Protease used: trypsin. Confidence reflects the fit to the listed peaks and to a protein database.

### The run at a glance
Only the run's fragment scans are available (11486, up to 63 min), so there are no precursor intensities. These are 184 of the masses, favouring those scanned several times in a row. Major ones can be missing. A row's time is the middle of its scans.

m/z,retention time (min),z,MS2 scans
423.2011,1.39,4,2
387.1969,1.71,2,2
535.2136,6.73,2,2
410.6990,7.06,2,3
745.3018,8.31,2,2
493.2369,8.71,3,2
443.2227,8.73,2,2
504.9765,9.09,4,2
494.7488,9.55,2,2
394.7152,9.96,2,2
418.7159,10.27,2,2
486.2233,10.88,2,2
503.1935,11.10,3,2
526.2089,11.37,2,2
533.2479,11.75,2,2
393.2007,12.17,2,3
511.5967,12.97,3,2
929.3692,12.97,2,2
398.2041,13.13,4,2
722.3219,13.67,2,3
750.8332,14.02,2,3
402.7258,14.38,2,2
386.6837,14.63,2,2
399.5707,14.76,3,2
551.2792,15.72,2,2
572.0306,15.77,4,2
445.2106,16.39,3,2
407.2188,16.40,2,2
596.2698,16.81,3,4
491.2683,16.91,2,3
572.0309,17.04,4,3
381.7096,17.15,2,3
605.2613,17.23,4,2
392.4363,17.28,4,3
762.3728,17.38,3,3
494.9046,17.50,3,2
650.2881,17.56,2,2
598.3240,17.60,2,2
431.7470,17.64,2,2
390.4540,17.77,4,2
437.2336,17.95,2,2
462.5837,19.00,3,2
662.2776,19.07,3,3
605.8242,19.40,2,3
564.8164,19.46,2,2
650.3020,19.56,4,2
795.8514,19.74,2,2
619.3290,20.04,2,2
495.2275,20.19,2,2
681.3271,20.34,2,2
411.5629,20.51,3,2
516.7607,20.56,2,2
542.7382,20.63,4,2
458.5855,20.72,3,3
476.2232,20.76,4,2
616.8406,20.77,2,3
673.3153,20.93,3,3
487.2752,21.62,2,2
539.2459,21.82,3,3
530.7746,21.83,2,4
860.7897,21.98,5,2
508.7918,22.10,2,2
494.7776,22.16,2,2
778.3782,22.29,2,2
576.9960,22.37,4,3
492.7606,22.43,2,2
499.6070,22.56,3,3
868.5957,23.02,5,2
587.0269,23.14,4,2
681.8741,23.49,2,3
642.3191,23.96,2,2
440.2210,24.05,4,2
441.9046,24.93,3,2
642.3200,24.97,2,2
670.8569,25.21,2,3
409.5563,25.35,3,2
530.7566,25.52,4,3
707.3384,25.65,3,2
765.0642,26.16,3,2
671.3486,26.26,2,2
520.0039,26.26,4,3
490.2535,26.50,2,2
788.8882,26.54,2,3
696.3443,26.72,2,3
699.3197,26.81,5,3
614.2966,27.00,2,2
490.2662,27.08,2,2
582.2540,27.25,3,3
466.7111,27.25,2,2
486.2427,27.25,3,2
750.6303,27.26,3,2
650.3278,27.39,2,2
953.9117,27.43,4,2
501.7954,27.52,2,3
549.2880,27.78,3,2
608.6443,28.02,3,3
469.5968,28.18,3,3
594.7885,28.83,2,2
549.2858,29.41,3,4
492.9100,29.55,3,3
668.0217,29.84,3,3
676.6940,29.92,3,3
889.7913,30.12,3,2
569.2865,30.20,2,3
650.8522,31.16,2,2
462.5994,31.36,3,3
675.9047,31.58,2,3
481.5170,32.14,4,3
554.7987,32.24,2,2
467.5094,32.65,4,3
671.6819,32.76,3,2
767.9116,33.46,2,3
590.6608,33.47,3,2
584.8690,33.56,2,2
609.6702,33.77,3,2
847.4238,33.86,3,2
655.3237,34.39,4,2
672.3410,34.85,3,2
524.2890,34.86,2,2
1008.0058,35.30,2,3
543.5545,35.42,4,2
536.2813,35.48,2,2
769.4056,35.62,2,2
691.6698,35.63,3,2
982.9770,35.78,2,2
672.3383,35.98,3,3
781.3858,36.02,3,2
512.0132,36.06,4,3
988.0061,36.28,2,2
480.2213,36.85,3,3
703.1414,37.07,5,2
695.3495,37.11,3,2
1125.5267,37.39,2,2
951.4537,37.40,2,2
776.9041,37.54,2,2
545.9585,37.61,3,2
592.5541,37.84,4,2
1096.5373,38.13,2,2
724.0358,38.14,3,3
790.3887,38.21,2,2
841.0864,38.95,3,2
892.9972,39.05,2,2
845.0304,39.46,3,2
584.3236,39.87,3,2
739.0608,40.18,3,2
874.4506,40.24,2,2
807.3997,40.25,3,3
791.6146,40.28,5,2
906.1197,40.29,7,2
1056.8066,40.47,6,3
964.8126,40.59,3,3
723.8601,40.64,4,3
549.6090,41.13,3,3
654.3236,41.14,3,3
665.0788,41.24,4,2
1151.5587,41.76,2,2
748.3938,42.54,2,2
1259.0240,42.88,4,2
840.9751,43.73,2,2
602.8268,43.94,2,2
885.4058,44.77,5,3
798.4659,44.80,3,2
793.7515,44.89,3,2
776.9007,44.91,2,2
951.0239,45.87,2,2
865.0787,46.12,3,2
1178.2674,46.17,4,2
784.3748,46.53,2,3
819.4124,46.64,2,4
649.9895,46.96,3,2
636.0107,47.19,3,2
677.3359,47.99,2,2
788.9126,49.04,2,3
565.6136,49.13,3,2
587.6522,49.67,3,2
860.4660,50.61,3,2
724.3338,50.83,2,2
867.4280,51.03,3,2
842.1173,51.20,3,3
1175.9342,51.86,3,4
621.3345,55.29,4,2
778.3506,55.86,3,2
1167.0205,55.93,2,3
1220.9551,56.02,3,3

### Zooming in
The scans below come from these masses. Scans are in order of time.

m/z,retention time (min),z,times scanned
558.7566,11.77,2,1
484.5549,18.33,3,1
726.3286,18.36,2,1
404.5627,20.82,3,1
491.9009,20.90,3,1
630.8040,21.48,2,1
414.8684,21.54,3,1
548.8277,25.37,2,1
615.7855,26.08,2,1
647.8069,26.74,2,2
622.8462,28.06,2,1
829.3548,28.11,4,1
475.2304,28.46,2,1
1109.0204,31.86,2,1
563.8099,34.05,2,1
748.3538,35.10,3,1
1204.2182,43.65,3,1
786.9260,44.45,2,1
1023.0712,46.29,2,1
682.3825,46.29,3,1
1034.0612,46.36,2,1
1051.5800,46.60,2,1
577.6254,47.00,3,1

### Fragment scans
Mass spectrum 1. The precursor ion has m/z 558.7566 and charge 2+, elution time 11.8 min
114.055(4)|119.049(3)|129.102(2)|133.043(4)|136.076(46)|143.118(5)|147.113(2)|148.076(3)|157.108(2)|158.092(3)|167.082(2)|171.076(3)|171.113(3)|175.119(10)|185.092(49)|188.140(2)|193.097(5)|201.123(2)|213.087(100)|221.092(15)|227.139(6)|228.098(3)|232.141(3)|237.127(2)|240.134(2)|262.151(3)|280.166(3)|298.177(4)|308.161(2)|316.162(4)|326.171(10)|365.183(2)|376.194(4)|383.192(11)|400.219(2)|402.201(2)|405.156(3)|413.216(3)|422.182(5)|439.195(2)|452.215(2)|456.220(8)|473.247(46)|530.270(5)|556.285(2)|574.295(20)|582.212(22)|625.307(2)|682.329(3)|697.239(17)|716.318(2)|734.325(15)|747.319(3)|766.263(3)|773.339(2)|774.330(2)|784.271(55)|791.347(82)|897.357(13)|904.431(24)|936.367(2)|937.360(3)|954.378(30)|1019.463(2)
Possible identities:
- (+26)-ADIGC(cam)TPGSGR: 80%
Peak identities: y_1 = 175.12; y_2 = 232.14; y_4 = 376.19; y_5 = 473.25; y_5++ = 237.13; y_6 = 574.30; y_7 = 734.33; y_8 = 791.35; y_9 = 904.43; y_10 = 1019.46; b_2 = 213.09; b_3 = 326.17; b_4 = 383.19; y_1-H2O = 157.11; y_1-NH3 = 158.09; y_5-NH3 = 456.22; y_6-H2O = 556.29; y_7-H2O = 716.32; y_8-H2O = 773.34; b_3-H2O = 308.16; b_4-H2O = 365.18; a_2 = 185.09; a_3 = 298.18; int IG-CO = 143.12; int IG = 171.11; immonium C(cam) = 133.04

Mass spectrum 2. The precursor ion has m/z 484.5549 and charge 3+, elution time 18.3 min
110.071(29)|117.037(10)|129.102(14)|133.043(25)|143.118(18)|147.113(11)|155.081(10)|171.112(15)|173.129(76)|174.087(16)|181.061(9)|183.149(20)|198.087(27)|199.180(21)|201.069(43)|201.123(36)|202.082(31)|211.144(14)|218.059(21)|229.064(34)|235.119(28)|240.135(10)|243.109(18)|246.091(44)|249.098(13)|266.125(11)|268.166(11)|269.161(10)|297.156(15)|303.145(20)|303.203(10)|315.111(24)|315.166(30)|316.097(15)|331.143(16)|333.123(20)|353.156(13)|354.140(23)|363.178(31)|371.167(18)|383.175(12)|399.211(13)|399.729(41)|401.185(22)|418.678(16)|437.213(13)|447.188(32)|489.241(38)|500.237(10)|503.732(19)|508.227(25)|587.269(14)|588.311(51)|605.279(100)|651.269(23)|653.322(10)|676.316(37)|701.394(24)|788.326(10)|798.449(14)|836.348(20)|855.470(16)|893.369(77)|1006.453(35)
Possible identities:
- MNSLLGC(cam)APHQHS: 99%
Peak identities: y_2 = 243.11; y_3 = 371.17; y_4 = 508.23; y_5 = 605.28; y_5++ = 303.15; y_6 = 676.32; y_7 = 836.35; y_7++ = 418.68; y_8 = 893.37; y_8++ = 447.19; y_9 = 1006.45; y_9++ = 503.73; b_2 = 246.09; b_3 = 333.12; y_3-H2O = 353.16; y_3-NH3 = 354.14; y_5-H2O = 587.27; b_2-NH3 = 229.06; b_3-H2O = 315.11; b_3-NH3 = 316.10; int LG-CO = 143.12; int LG = 171.11; int SL-CO = 173.13; int NS-CO = 174.09; int SL = 201.12; int NS = 202.08; int GC(cam) = 218.06; int PH = 235.12; int HQ = 266.13; int NSL-H2O = 297.16; int NSL = 315.17; int LGC(cam) = 331.14; int PHQ = 363.18; int PHQH = 500.24; immonium H = 110.07; immonium C(cam) = 133.04

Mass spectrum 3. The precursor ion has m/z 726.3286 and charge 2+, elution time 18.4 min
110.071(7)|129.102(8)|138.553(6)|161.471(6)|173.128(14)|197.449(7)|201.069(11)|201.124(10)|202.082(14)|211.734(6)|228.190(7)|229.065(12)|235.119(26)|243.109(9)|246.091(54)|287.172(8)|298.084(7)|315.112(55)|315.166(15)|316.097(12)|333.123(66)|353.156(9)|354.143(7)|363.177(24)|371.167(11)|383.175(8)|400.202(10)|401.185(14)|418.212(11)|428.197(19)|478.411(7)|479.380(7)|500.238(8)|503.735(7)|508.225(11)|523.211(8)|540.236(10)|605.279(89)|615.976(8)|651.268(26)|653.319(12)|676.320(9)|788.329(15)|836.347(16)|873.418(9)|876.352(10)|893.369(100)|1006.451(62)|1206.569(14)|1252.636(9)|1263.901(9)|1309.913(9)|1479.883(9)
The same neutral mass as scan 2, in a different charge state and at about the same time. Recurring here: that scan's y_3, y_4, y_5, y_6, y_7, y_8, y_9 and y_9++.
Possible identities:
- MNSLLGC(cam)APHQHS: 99%
Peak identities: y_2 = 243.11; y_3 = 371.17; y_4 = 508.23; y_5 = 605.28; y_6 = 676.32; y_7 = 836.35; y_8 = 893.37; y_9 = 1006.45; y_9++ = 503.74; y_11 = 1206.57; b_2 = 246.09; b_3 = 333.12; y_3-H2O = 353.16; y_3-NH3 = 354.14; b_2-NH3 = 229.07; b_3-H2O = 315.11; b_3-NH3 = 316.10; b_4-H2O = 428.20; int SL-CO = 173.13; int SL = 201.12; int NS = 202.08; int PH = 235.12; int NSL = 315.17; int PHQ = 363.18; int PHQH = 500.24; immonium H = 110.07

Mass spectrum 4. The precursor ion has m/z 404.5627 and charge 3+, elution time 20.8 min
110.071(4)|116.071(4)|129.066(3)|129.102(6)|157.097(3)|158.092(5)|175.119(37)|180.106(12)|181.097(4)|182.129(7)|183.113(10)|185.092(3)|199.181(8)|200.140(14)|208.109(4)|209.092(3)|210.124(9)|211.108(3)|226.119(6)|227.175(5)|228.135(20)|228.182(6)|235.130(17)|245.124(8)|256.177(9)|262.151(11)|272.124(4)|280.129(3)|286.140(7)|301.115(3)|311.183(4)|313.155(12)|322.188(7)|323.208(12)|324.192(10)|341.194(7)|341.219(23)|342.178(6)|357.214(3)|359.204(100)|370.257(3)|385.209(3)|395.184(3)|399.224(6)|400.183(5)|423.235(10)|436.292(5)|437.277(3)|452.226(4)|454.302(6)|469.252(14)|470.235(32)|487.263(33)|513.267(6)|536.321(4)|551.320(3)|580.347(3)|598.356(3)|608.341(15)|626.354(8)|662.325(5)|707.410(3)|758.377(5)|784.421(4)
Possible identities:
- QVLLN(deam)GVQPSR: 95%
Peak identities: y_1 = 175.12; y_2 = 262.15; y_3 = 359.20; y_3++ = 180.11; y_4 = 487.26; y_7 = 758.38; b_2 = 228.14; b_3 = 341.22; b_4 = 454.30; b_6 = 626.35; y_1-NH3 = 158.09; y_2-NH3 = 245.12; y_3-H2O = 341.19; y_3-NH3 = 342.18; y_4-H2O = 469.25; y_4-NH3 = 470.24; y_4-H2O++ = 235.13; b_2-H2O = 210.12; b_2-NH3 = 211.11; b_3-H2O = 323.21; b_3-NH3 = 324.19; b_4-H2O = 436.29; b_4-NH3 = 437.28; b_5-H2O = 551.32; b_6-H2O = 608.34; b_7-H2O = 707.41; a_2 = 200.14; a_6 = 598.36; int GV-CO = 129.10; int GV = 157.10; int PS = 185.09; int LL-CO = 199.18; int QP = 226.12; int LL = 227.18; int N(deam)GV = 272.12; int LN(deam)G = 286.14; int LN(deam)GV = 385.21; int LLN(deam)G = 399.22; int N(deam)GVQ = 400.18

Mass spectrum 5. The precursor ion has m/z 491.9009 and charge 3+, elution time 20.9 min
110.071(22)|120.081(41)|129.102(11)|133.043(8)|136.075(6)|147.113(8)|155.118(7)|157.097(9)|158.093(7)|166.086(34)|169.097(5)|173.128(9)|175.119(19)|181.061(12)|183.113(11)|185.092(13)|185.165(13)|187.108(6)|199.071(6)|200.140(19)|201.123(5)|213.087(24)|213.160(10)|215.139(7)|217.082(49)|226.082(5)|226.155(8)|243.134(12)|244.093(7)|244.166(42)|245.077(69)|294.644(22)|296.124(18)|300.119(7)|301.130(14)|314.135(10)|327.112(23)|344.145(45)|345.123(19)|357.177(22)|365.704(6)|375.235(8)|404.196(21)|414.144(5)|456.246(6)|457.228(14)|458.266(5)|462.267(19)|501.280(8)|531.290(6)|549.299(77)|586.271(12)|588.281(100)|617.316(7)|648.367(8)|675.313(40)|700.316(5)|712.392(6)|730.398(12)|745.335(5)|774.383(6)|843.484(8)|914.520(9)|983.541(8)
Possible identities:
- DEVLENVSPSC(cam)PK: 99%
Peak identities: y_1 = 147.11; y_2 = 244.17; y_3 = 404.20; y_5 = 588.28; y_5++ = 294.64; y_6 = 675.31; y_7 = 774.38; b_2 = 245.08; b_3 = 344.15; b_4 = 457.23; b_5 = 586.27; b_6 = 700.32; y_1-H2O = 129.10; y_2-H2O = 226.16; a_2 = 217.08; int PSC(cam)-H2O = 327.11; int PSC(cam) = 345.12; int LEN = 357.18; int VLEN = 456.25; immonium C(cam) = 133.04

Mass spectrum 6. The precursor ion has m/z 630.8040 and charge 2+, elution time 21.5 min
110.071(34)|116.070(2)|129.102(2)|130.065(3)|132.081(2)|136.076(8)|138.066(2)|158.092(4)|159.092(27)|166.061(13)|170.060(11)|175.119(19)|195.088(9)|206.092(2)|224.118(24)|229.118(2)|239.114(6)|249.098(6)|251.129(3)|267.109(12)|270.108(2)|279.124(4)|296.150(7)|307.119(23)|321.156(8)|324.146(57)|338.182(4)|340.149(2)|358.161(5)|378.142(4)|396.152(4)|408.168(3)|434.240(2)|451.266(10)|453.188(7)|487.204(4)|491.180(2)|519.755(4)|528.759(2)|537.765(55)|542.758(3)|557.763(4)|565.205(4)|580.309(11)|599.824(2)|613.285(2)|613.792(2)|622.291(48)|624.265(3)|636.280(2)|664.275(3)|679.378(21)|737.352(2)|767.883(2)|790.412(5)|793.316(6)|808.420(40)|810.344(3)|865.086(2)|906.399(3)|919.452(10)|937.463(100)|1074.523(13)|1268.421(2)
Possible identities:
- WHEEVEIYR: 99%
Peak identities: y_1 = 175.12; y_2 = 338.18; y_3 = 451.27; y_4 = 580.31; y_5 = 679.38; y_6 = 808.42; y_7 = 937.46; y_8 = 1074.52; y_8++ = 537.77; b_2 = 324.15; b_3 = 453.19; b_6 = 810.34; y_1-NH3 = 158.09; y_2-NH3 = 321.16; y_3-NH3 = 434.24; y_6-H2O = 790.41; y_7-H2O = 919.45; y_8-H2O++ = 528.76; a_2 = 296.15; parent-NH3++ = 622.29; int EV = 229.12; int HE-CO = 239.11; int HE-H2O = 249.10; int HE = 267.11; int EEV-H2O = 340.15; int EEV = 358.16; int HEE-H2O = 378.14; int HEE = 396.15; int EEVE = 487.20; immonium H = 110.07; immonium Y = 136.08; immonium W = 159.09

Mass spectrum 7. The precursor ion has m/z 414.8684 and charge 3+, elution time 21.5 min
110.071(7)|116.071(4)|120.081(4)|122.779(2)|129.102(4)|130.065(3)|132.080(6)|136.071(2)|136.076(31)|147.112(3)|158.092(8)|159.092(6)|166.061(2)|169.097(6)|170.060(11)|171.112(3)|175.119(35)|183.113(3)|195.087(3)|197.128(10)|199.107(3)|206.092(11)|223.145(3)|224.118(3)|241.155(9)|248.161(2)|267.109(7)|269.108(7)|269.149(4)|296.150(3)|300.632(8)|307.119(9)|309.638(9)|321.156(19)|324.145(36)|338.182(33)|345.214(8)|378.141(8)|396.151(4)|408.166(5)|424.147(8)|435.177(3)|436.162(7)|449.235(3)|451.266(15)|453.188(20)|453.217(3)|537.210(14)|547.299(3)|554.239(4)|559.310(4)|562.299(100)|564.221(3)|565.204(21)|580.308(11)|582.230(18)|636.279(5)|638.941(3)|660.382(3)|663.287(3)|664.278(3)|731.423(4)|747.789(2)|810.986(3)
Against scan 6, the neutral mass is about 18.01 Da lighter. Recurring here: that scan's b_2, b_3, y_1, y_2 and y_3. Shifted by that mass: scan 6's y_4 to 562.30.
Possible identities:
- WHEEVE(-h2o)IYR: 85%
Peak identities: y_1 = 175.12; y_2 = 338.18; y_3 = 451.27; y_4 = 562.30; b_2 = 324.15; b_3 = 453.19; b_4 = 582.23; y_1-NH3 = 158.09; y_2-NH3 = 321.16; b_3-H2O = 435.18; b_4-H2O = 564.22; b_5-H2O = 663.29; a_2 = 296.15; a_4 = 554.24; int HE = 267.11; int HEE-H2O = 378.14; int HEE = 396.15; immonium H = 110.07; immonium Y = 136.08; immonium W = 159.09

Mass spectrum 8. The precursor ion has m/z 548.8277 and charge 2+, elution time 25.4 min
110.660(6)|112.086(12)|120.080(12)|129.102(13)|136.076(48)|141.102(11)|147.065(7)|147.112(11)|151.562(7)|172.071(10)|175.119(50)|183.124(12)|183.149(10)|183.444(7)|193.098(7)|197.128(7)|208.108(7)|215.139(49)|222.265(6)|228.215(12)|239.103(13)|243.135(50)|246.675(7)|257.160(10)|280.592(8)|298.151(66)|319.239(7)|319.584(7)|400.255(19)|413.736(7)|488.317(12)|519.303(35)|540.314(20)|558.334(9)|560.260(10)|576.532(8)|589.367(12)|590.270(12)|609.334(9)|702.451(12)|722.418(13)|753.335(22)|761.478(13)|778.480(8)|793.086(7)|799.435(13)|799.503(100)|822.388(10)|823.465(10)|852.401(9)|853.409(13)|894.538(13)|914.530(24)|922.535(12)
Possible identities:
- (+26)-RDPLTITVR: 85%
Peak identities: y_1 = 175.12; y_4 = 488.32; y_5 = 589.37; y_6 = 702.45; y_7 = 799.50; y_7++ = 400.26; y_8 = 914.53; b_1 = 183.12; b_2 = 298.15; b_5 = 609.33; b_6 = 722.42; b_7 = 823.47; b_8 = 922.54; y_2-NH3 = 257.16; a_8 = 894.54; parent-NH3++ = 540.31; int LT-H2O = 197.13; int LT = 215.14; immonium R-NH3 = 112.09

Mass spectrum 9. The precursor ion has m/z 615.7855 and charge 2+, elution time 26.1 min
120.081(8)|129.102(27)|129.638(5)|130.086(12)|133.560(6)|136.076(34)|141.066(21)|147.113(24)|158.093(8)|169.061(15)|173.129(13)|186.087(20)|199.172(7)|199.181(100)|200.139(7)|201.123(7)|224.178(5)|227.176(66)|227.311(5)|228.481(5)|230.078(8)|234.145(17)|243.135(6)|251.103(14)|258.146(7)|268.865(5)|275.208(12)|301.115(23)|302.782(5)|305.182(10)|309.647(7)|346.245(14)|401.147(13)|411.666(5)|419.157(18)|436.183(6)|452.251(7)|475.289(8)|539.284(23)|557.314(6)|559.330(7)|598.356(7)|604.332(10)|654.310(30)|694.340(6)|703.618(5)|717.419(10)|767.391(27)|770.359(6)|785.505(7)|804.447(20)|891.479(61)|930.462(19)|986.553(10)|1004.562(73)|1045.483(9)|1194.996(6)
Possible identities:
- ANDYLDSFASK: 99%
Peak identities: y_1 = 147.11; y_2 = 234.15; y_3 = 305.18; y_4 = 452.25; y_5 = 539.28; y_6 = 654.31; y_7 = 767.39; y_8 = 930.46; y_9 = 1045.48; b_2 = 186.09; b_3 = 301.12; y_1-H2O = 129.10; y_1-NH3 = 130.09; b_2-NH3 = 169.06; a_2 = 158.09; immonium F = 120.08; immonium Y = 136.08
Apparently also in the isolation window: LLLSSLEEAKK [z=2] - b_2 = 227.18; y_2 = 275.21; y_3 = 346.25; y_4 = 475.29; y_5 = 604.33; y_6 = 717.42; y_7 = 804.45; y_8 = 891.48; y_9 = 1004.56

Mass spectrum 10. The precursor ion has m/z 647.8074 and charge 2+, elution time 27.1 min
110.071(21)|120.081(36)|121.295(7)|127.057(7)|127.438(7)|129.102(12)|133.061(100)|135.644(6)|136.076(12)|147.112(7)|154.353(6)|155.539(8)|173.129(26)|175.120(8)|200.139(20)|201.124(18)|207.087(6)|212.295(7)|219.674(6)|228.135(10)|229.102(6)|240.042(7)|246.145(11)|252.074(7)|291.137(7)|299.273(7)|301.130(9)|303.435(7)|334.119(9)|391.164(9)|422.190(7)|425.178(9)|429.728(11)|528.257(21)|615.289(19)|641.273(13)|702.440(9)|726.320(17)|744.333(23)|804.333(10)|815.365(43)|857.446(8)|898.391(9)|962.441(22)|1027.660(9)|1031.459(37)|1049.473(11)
Possible identities:
- NLYHSEAFSIN: 99%
Peak identities: y_1 = 133.06; y_2 = 246.15; b_2 = 228.14; b_4 = 528.26; b_5 = 615.29; b_6 = 744.33; b_7 = 815.37; b_8 = 962.44; b_9 = 1049.47; b_6-H2O = 726.32; b_9-H2O = 1031.46; a_2 = 200.14; int SI-CO = 173.13; int SI = 201.12; int YH = 301.13; int HSEA = 425.18; immonium H = 110.07; immonium F = 120.08; immonium Y = 136.08

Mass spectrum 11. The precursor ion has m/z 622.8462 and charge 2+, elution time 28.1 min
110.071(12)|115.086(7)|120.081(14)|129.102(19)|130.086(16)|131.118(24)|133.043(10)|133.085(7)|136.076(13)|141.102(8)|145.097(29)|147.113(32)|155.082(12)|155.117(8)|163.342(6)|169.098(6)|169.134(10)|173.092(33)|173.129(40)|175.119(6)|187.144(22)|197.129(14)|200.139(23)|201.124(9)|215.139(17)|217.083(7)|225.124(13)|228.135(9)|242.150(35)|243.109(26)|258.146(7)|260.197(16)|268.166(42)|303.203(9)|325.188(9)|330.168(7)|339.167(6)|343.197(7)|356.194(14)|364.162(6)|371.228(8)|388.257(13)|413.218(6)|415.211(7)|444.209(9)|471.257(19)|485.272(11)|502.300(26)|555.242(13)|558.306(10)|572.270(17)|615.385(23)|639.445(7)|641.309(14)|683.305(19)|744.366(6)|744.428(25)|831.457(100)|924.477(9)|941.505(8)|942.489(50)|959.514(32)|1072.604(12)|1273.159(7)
Possible identities:
- ATLQSELNQIK: 99%
Peak identities: y_1 = 147.11; y_2 = 260.20; y_3 = 388.26; y_4 = 502.30; y_5 = 615.39; y_6 = 744.43; y_7 = 831.46; y_8 = 959.51; y_9 = 1072.60; b_2 = 173.09; y_1-H2O = 129.10; y_1-NH3 = 130.09; y_3-NH3 = 371.23; y_4-NH3 = 485.27; y_8-H2O = 941.51; y_8-NH3 = 942.49; y_8-H2O++ = 471.26; b_2-H2O = 155.08; b_3-H2O = 268.17; a_2 = 145.10; int TL-CO = 187.14; int TL-H2O = 197.13; int LN-CO = 200.14; int TL = 215.14; int SE = 217.08; int LN = 228.14; int LQ = 242.15; int NQ = 243.11; int TLQ-H2O = 325.19; int SEL = 330.17; int TLQ = 343.20; int LNQ = 356.19; int SELN = 444.21

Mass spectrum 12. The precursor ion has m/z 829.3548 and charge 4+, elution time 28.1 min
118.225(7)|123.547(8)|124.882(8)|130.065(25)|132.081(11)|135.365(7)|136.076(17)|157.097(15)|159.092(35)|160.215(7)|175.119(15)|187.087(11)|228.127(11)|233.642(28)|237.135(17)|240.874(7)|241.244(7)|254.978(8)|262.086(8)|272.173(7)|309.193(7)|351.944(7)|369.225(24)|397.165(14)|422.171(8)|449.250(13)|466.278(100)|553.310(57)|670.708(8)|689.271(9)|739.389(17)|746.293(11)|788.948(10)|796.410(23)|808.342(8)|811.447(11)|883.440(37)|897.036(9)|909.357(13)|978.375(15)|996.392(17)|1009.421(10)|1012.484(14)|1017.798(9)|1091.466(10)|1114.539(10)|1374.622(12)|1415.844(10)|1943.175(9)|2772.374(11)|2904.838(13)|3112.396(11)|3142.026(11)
Possible identities:
- VHC(cam)YEGYSLQNDQNTMTC(cam)TESGWSPPPR: 99%
Peak identities: y_1 = 175.12; y_2 = 272.17; y_3 = 369.23; y_4 = 466.28; y_4++ = 233.64; y_5 = 553.31; y_6 = 739.39; y_7 = 796.41; y_8 = 883.44; y_9 = 1012.48; y_12 = 1374.62; b_2 = 237.14; b_3 = 397.17; b_5 = 689.27; b_6 = 746.29; b_7 = 909.36; b_8 = 996.39; y_4-NH3 = 449.25; b_8-H2O = 978.38; b_9-H2O = 1091.47; int TC(cam) = 262.09; immonium Y = 136.08; immonium W = 159.09

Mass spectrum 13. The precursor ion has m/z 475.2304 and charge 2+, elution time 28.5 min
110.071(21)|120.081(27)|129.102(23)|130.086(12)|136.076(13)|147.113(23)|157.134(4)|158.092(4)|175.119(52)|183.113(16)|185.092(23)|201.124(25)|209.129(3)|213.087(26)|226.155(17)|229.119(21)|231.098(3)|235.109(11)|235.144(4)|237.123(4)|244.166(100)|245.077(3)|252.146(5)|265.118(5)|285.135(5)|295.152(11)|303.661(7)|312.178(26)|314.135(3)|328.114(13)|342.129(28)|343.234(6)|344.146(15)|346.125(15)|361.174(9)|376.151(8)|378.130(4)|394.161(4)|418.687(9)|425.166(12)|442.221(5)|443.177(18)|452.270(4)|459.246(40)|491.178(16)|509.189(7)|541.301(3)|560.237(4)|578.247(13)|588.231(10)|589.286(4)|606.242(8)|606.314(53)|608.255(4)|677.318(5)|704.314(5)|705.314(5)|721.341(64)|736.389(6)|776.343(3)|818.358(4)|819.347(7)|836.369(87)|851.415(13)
Possible identities:
- LDDFFHR: 99%
Peak identities: y_1 = 175.12; y_2 = 312.18; y_3 = 459.25; y_4 = 606.31; y_4++ = 303.66; y_5 = 721.34; y_5++ = 361.17; y_6 = 836.37; y_6++ = 418.69; b_2 = 229.12; b_3 = 344.15; y_1-NH3 = 158.09; y_2-NH3 = 295.15; y_3-NH3 = 442.22; y_4-NH3 = 589.29; y_5-NH3 = 704.31; y_6-H2O = 818.36; y_6-NH3 = 819.35; a_2 = 201.12; int FH = 285.14; int DDF = 378.13; immonium H = 110.07; immonium F = 120.08

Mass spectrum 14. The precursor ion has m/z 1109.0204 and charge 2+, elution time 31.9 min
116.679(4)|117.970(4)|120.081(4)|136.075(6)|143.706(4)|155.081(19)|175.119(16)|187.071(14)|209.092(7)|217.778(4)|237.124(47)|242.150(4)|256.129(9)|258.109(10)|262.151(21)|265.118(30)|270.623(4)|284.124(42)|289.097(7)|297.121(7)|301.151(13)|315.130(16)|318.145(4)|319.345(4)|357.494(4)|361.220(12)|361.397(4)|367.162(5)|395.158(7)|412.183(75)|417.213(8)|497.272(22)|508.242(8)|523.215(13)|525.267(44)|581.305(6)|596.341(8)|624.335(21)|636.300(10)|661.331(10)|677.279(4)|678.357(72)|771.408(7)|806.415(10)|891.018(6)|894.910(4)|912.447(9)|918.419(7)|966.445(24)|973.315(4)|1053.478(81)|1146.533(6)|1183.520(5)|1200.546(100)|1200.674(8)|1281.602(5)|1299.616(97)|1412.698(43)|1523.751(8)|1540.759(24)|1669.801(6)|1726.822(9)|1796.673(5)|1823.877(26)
Possible identities:
- TYEPGEQIVFSC(cam)QPGYVSR: 99%
Peak identities: y_1 = 175.12; y_2 = 262.15; y_3 = 361.22; y_5 = 581.31; y_6 = 678.36; y_7 = 806.42; y_8 = 966.45; y_9 = 1053.48; y_10 = 1200.55; y_11 = 1299.62; y_12 = 1412.70; y_13 = 1540.76; y_14 = 1669.80; y_15 = 1726.82; y_16 = 1823.88; y_16++ = 912.45; b_2 = 265.12; b_6 = 677.28; b_8 = 918.42; y_6-NH3 = 661.33; y_10-NH3 = 1183.52; y_11-H2O = 1281.60; a_2 = 237.12; int PG = 155.08; int GE = 187.07; int QI = 242.15; int EQ = 258.11; int EPG = 284.12; int C(cam)Q = 289.10; int GEQ-H2O = 297.12; int GEQ = 315.13; int PGY = 318.15; int PGEQ = 412.18; int PGYV = 417.21; int PGEQI = 525.27; int PGEQIV = 624.34; immonium F = 120.08; immonium Y = 136.08

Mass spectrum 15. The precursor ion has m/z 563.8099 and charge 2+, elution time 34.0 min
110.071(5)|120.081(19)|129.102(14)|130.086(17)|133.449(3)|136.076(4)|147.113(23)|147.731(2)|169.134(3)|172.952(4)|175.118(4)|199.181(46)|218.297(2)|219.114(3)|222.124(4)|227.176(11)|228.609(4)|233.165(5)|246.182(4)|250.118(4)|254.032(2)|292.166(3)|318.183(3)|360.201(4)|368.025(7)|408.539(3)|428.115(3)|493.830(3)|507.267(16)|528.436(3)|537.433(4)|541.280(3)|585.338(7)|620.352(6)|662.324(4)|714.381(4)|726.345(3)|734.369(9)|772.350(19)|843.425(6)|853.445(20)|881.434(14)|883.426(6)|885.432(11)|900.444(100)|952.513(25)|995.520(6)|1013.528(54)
Possible identities:
- ILGEELGFVK with a sodium ion in place of a proton (+21.982 Da); the site is not settled: 90%
Peak identities: y_1 = 147.11; y_2 = 246.18; y_6 = 714.38; y_7 = 843.43; y_8 = 900.44; y_9 = 1013.53; y_9++ = 507.27; b_2 = 227.18; b_7 = 734.37; b_8 = 881.43; y_1-H2O = 129.10; y_1-NH3 = 130.09; y_8-NH3 = 883.43; y_9-H2O = 995.52; a_2 = 199.18; a_8 = 853.45; int LGF = 318.18; immonium F = 120.08

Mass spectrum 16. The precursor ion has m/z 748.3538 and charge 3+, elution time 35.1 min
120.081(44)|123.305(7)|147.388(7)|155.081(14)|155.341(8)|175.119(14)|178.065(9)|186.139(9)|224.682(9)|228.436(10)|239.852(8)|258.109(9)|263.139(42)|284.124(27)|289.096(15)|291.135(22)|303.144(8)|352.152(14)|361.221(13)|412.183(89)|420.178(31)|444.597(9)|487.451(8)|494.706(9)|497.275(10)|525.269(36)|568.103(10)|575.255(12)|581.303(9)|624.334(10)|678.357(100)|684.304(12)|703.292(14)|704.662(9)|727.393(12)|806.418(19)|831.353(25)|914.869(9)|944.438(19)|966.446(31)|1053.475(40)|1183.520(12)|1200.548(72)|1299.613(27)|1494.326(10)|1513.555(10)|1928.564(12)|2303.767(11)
Relative to scan 14, the neutral mass is about 26.01 Da heavier. The peaks in common include that scan's y_3, y_5, y_6, y_7, y_8, y_9, y_10 and y_11. Moved by the same mass: that scan's b_2 to 291.14, b_6 to 703.29, b_8 to 944.44.
Possible identities:
- (+26)-TYEPGEQIVFSC(cam)QPGYVSR: 75%
Peak identities: y_1 = 175.12; y_3 = 361.22; y_5 = 581.30; y_6 = 678.36; y_7 = 806.42; y_8 = 966.45; y_9 = 1053.48; y_10 = 1200.55; y_11 = 1299.61; b_2 = 291.14; b_3 = 420.18; b_6 = 703.29; b_7 = 831.35; b_8 = 944.44; y_10-NH3 = 1183.52; a_2 = 263.14; int PG = 155.08; int EQ = 258.11; int EPG = 284.12; int C(cam)Q = 289.10; int PGEQ = 412.18; int PGEQI = 525.27; int PGEQIV = 624.33; immonium F = 120.08

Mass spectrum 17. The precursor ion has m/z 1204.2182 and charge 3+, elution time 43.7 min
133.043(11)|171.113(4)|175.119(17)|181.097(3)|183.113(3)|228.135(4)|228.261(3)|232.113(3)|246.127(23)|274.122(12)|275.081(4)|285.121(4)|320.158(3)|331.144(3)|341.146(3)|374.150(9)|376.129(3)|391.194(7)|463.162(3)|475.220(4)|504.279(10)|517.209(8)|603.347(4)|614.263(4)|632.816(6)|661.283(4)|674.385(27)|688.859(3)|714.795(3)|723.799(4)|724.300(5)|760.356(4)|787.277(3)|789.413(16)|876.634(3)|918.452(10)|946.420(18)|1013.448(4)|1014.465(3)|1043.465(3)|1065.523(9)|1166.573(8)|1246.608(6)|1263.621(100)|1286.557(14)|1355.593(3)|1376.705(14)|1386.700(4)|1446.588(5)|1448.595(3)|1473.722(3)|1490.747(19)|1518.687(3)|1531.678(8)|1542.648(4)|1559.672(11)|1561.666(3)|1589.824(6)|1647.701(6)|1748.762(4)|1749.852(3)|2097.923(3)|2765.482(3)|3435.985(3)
Possible identities:
- C(cam)LGGEWSRPQDC(cam)ISTNC(cam)VNLPTFEDAVLTDR: 99%
Peak identities: y_1 = 175.12; y_3 = 391.19; y_4 = 504.28; y_5 = 603.35; y_6 = 674.39; y_7 = 789.41; y_8 = 918.45; y_9 = 1065.52; y_10 = 1166.57; y_11 = 1263.62; y_12 = 1376.71; y_12++ = 688.86; y_13 = 1490.75; y_14 = 1589.82; y_15 = 1749.85; b_2 = 274.12; b_3 = 331.14; b_5 = 517.21; b_8 = 946.42; b_9 = 1043.47; b_11 = 1286.56; b_12 = 1446.59; b_12++ = 723.80; b_13 = 1559.67; y_13-NH3 = 1473.72; b_12-H2O++ = 714.80; b_13-NH3 = 1542.65; a_1 = 133.04; a_2 = 246.13; a_13 = 1531.68; int LG = 171.11; int NL = 228.14; int NC(cam) = 275.08; int PQD = 341.15; int NC(cam)V = 374.15; int TNC(cam) = 376.13; int STNC(cam) = 463.16; int PTFE = 475.22; int PQDC(cam)I = 614.26; int PTFEDA = 661.28; b_12++ isotope = 724.30

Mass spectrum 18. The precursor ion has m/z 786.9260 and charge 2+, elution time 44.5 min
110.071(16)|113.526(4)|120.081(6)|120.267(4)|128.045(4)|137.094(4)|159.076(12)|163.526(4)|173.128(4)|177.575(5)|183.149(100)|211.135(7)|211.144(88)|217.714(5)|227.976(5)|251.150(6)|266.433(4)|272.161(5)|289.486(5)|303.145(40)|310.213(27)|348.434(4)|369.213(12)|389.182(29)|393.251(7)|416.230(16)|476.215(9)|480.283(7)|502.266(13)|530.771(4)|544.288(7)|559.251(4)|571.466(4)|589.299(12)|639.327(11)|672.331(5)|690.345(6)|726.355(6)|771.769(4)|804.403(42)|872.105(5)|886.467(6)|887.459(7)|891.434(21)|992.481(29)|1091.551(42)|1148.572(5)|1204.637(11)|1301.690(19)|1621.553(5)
Possible identities:
- TGIPIVTSPYQIHF: 99%
Peak identities: y_2 = 303.15; y_3 = 416.23; y_4 = 544.29; y_6 = 804.40; y_7 = 891.43; y_8 = 992.48; y_9 = 1091.55; y_10 = 1204.64; y_11 = 1301.69; b_2 = 159.08; b_3 = 272.16; b_4 = 369.21; int PIV = 310.21; int PYQ = 389.18; int SPYQ = 476.22; int PYQI = 502.27; int PYQIH = 639.33; immonium H = 110.07; immonium F = 120.08

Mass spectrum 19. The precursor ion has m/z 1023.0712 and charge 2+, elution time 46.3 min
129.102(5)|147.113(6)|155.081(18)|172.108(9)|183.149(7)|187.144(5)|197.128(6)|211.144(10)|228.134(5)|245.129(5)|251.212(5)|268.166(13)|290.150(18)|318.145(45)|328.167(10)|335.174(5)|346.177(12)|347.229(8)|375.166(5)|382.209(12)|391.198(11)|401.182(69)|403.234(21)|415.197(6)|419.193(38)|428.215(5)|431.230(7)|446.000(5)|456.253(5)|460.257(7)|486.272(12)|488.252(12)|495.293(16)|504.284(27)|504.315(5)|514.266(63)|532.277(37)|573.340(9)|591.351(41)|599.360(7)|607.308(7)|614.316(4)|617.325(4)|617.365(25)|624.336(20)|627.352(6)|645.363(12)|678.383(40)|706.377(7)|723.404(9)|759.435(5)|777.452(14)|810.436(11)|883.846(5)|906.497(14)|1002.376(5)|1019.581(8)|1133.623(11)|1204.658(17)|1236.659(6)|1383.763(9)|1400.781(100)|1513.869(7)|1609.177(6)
Possible identities:
- IPGYTIPVANIEVSPFTVK: 99%
Peak identities: y_1 = 147.11; y_3 = 347.23; y_5 = 591.35; y_6 = 678.38; y_7 = 777.45; y_8 = 906.50; y_9 = 1019.58; y_10 = 1133.62; y_11 = 1204.66; y_13 = 1400.78; y_14 = 1513.87; b_2 = 211.14; b_3 = 268.17; b_4 = 431.23; b_5 = 532.28; b_6 = 645.36; y_1-H2O = 129.10; y_5-H2O = 573.34; y_7-H2O = 759.44; y_13-NH3 = 1383.76; b_5-H2O = 514.27; b_6-H2O = 627.35; a_2 = 183.15; a_4 = 403.23; a_5 = 504.28; a_6 = 617.37; int PG = 155.08; int PV = 197.13; int NI = 228.13; int PF = 245.13; int PGY = 318.15; int PFT-H2O = 328.17; int PFT = 346.18; int PVAN = 382.21; int PGYT = 419.19; int ANIE = 428.22; int PVANI = 495.29; int PVANIE = 624.34

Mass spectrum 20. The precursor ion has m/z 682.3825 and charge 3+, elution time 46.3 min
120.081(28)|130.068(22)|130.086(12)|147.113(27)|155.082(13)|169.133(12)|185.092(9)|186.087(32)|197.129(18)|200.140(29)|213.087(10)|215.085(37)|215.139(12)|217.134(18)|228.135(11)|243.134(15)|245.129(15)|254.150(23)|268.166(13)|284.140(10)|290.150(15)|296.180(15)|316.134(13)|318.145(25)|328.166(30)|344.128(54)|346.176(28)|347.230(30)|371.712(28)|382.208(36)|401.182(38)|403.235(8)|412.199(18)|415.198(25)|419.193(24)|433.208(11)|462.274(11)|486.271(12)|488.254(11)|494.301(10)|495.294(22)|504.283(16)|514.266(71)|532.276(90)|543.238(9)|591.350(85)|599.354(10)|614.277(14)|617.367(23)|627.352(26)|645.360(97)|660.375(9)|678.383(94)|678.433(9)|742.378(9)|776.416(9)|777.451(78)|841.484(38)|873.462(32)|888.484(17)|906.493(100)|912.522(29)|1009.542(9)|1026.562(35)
The same neutral mass as scan 19, in a different charge state and at about the same time. Recurring here: scan 19's b_5, b_6, y_1, y_3, y_5, y_6, y_7 and y_8.
Possible identities:
- IPGYTIPVANIEVSPFTVK: 98%
Peak identities: y_1 = 147.11; y_3 = 347.23; y_4 = 494.30; y_5 = 591.35; y_5++ = 296.18; y_6 = 678.38; y_7 = 777.45; y_8 = 906.49; b_3 = 268.17; b_5 = 532.28; b_6 = 645.36; b_8 = 841.48; b_9 = 912.52; b_10 = 1026.56; y_1-NH3 = 130.09; y_6-H2O = 660.38; y_8-H2O = 888.48; b_5-H2O = 514.27; b_6-H2O = 627.35; b_10-NH3 = 1009.54; a_5 = 504.28; a_6 = 617.37; int PG = 155.08; int PV-CO = 169.13; int SP = 185.09; int AN = 186.09; int PV = 197.13; int NI-CO = 200.14; int TI = 215.14; int PF-CO = 217.13; int NI = 228.14; int IE = 243.13; int PF = 245.13; int PGY = 318.15; int PFT-H2O = 328.17; int PFT = 346.18; int PVAN = 382.21; int PGYT = 419.19; int SPFT = 433.21; int PVANI = 495.29; immonium F = 120.08

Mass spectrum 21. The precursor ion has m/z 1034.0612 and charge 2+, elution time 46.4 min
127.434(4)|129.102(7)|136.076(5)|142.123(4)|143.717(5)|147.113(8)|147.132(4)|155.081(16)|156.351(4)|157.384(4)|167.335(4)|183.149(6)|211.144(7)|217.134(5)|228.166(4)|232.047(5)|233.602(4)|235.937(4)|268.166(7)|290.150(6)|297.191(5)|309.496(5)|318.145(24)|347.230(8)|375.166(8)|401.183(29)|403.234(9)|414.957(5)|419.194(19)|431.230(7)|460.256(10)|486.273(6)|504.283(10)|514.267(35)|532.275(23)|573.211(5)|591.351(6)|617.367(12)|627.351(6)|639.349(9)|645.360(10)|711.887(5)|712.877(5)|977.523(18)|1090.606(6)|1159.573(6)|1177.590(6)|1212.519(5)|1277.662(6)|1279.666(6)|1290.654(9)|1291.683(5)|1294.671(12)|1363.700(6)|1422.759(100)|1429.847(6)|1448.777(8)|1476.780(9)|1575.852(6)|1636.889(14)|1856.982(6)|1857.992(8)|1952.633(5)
Relative to scan 19, this peptide measures about 21.98 Da heavier. The peaks in common include that scan's b_2, b_3, b_4, b_5, b_6, y_1, y_3 and y_5. Moved by the same mass: scan 19's y_13 to 1422.76.
Possible identities:
- IPGYTIPVANIEVSPFTVK with a sodium ion in place of a proton (+21.982 Da); the site is not settled: 90%
Peak identities: y_1 = 147.11; y_3 = 347.23; y_5 = 591.35; y_13 = 1422.76; y_13++ = 711.89; y_15 = 1636.89; y_17 = 1856.98; y_18++ = 977.52; b_2 = 211.14; b_3 = 268.17; b_4 = 431.23; b_5 = 532.28; b_6 = 645.36; b_12 = 1290.65; b_14 = 1476.78; y_1-H2O = 129.10; b_5-H2O = 514.27; b_6-H2O = 627.35; a_2 = 183.15; a_4 = 403.23; a_5 = 504.28; a_6 = 617.37; a_14 = 1448.78; int PG = 155.08; int PGY = 318.15; int PGYT = 419.19; immonium Y = 136.08; y_17 isotope = 1857.99

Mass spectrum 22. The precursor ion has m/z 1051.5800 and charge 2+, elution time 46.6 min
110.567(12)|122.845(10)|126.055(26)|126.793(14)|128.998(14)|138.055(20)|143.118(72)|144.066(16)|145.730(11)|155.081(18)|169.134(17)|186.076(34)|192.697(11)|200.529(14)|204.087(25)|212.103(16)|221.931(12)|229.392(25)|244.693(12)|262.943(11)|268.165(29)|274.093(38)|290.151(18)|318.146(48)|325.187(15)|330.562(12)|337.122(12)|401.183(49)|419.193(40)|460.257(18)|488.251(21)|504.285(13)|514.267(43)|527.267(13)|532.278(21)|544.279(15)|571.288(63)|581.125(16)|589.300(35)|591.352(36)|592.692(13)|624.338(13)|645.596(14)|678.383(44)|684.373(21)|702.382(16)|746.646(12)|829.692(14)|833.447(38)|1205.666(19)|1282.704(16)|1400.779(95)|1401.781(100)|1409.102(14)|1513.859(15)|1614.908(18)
Possible identities:
- (cam)-IPGYTIPVANIEVSPFTVK: 35%
Peak identities: y_5 = 591.35; y_6 = 678.38; y_13 = 1400.78; y_14 = 1513.86; y_15 = 1614.91; b_2 = 268.17; b_3 = 325.19; b_4 = 488.25; b_5 = 589.30; b_6 = 702.38; b_5-H2O = 571.29; b_6-H2O = 684.37; a_1 = 143.12; a_4 = 460.26; int PGY = 318.15; int PGYT = 419.19; int PGYTI = 532.28; int PVANIE = 624.34; y_13 isotope = 1401.78

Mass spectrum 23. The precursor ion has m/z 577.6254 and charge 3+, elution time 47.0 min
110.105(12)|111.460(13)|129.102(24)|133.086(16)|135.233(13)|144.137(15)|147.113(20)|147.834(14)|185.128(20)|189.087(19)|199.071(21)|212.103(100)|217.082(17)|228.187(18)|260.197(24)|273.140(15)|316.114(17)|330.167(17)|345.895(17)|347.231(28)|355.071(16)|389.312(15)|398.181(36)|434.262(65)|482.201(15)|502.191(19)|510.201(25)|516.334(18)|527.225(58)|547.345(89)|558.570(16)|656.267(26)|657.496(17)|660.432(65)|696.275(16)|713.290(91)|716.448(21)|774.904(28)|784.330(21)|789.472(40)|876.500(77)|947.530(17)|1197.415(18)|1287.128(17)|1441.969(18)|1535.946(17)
Possible identities:
- (+26)-ANWEEGAASELLSSLK: 90%
Peak identities: y_1 = 147.11; y_2 = 260.20; y_3 = 347.23; y_4 = 434.26; y_5 = 547.35; y_6 = 660.43; y_7 = 789.47; y_8 = 876.50; y_9 = 947.53; b_2 = 212.10; b_3 = 398.18; b_4 = 527.23; b_5 = 656.27; b_6 = 713.29; b_7 = 784.33; y_1-H2O = 129.10; b_4-NH3 = 510.20; int SE-CO = 189.09; int SE-H2O = 199.07; int SE = 217.08; int EEG = 316.11; int SEL = 330.17; int WEEG = 502.19

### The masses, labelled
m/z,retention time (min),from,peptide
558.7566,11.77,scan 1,(+26)-ADIGC(cam)TPGSGR (uncertain)
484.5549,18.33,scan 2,MNSLLGC(cam)APHQHS
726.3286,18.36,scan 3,MNSLLGC(cam)APHQHS
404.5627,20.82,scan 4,QVLLN(deam)GVQPSR
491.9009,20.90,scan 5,DEVLENVSPSC(cam)PK
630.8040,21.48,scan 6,WHEEVEIYR
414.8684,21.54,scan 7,WHEEVE(-h2o)IYR
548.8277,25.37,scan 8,(+26)-RDPLTITVR
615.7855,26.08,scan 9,ANDYLDSFASK
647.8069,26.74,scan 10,NLYHSEAFSIN
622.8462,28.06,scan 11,ATLQSELNQIK
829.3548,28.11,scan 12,VHC(cam)YEGYSLQNDQNTMTC(cam)TESGWSPPPR
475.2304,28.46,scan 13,LDDFFHR
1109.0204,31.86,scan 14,TYEPGEQIVFSC(cam)QPGYVSR
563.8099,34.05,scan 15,"ILGEELGFVK plus a sodium ion in place of a proton (+21.982 Da), site not determined"
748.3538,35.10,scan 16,(+26)-TYEPGEQIVFSC(cam)QPGYVSR (uncertain)
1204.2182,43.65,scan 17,C(cam)LGGEWSRPQDC(cam)ISTNC(cam)VNLPTFEDAVLTDR
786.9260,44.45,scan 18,TGIPIVTSPYQIHF
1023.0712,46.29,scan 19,IPGYTIPVANIEVSPFTVK
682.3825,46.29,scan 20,IPGYTIPVANIEVSPFTVK
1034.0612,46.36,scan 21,"IPGYTIPVANIEVSPFTVK, carrying a sodium ion in place of a proton (+21.982 Da) at an undetermined site"
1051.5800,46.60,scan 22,(cam)-IPGYTIPVANIEVSPFTVK (only a guess)
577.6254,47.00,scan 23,(+26)-ANWEEGAASELLSSLK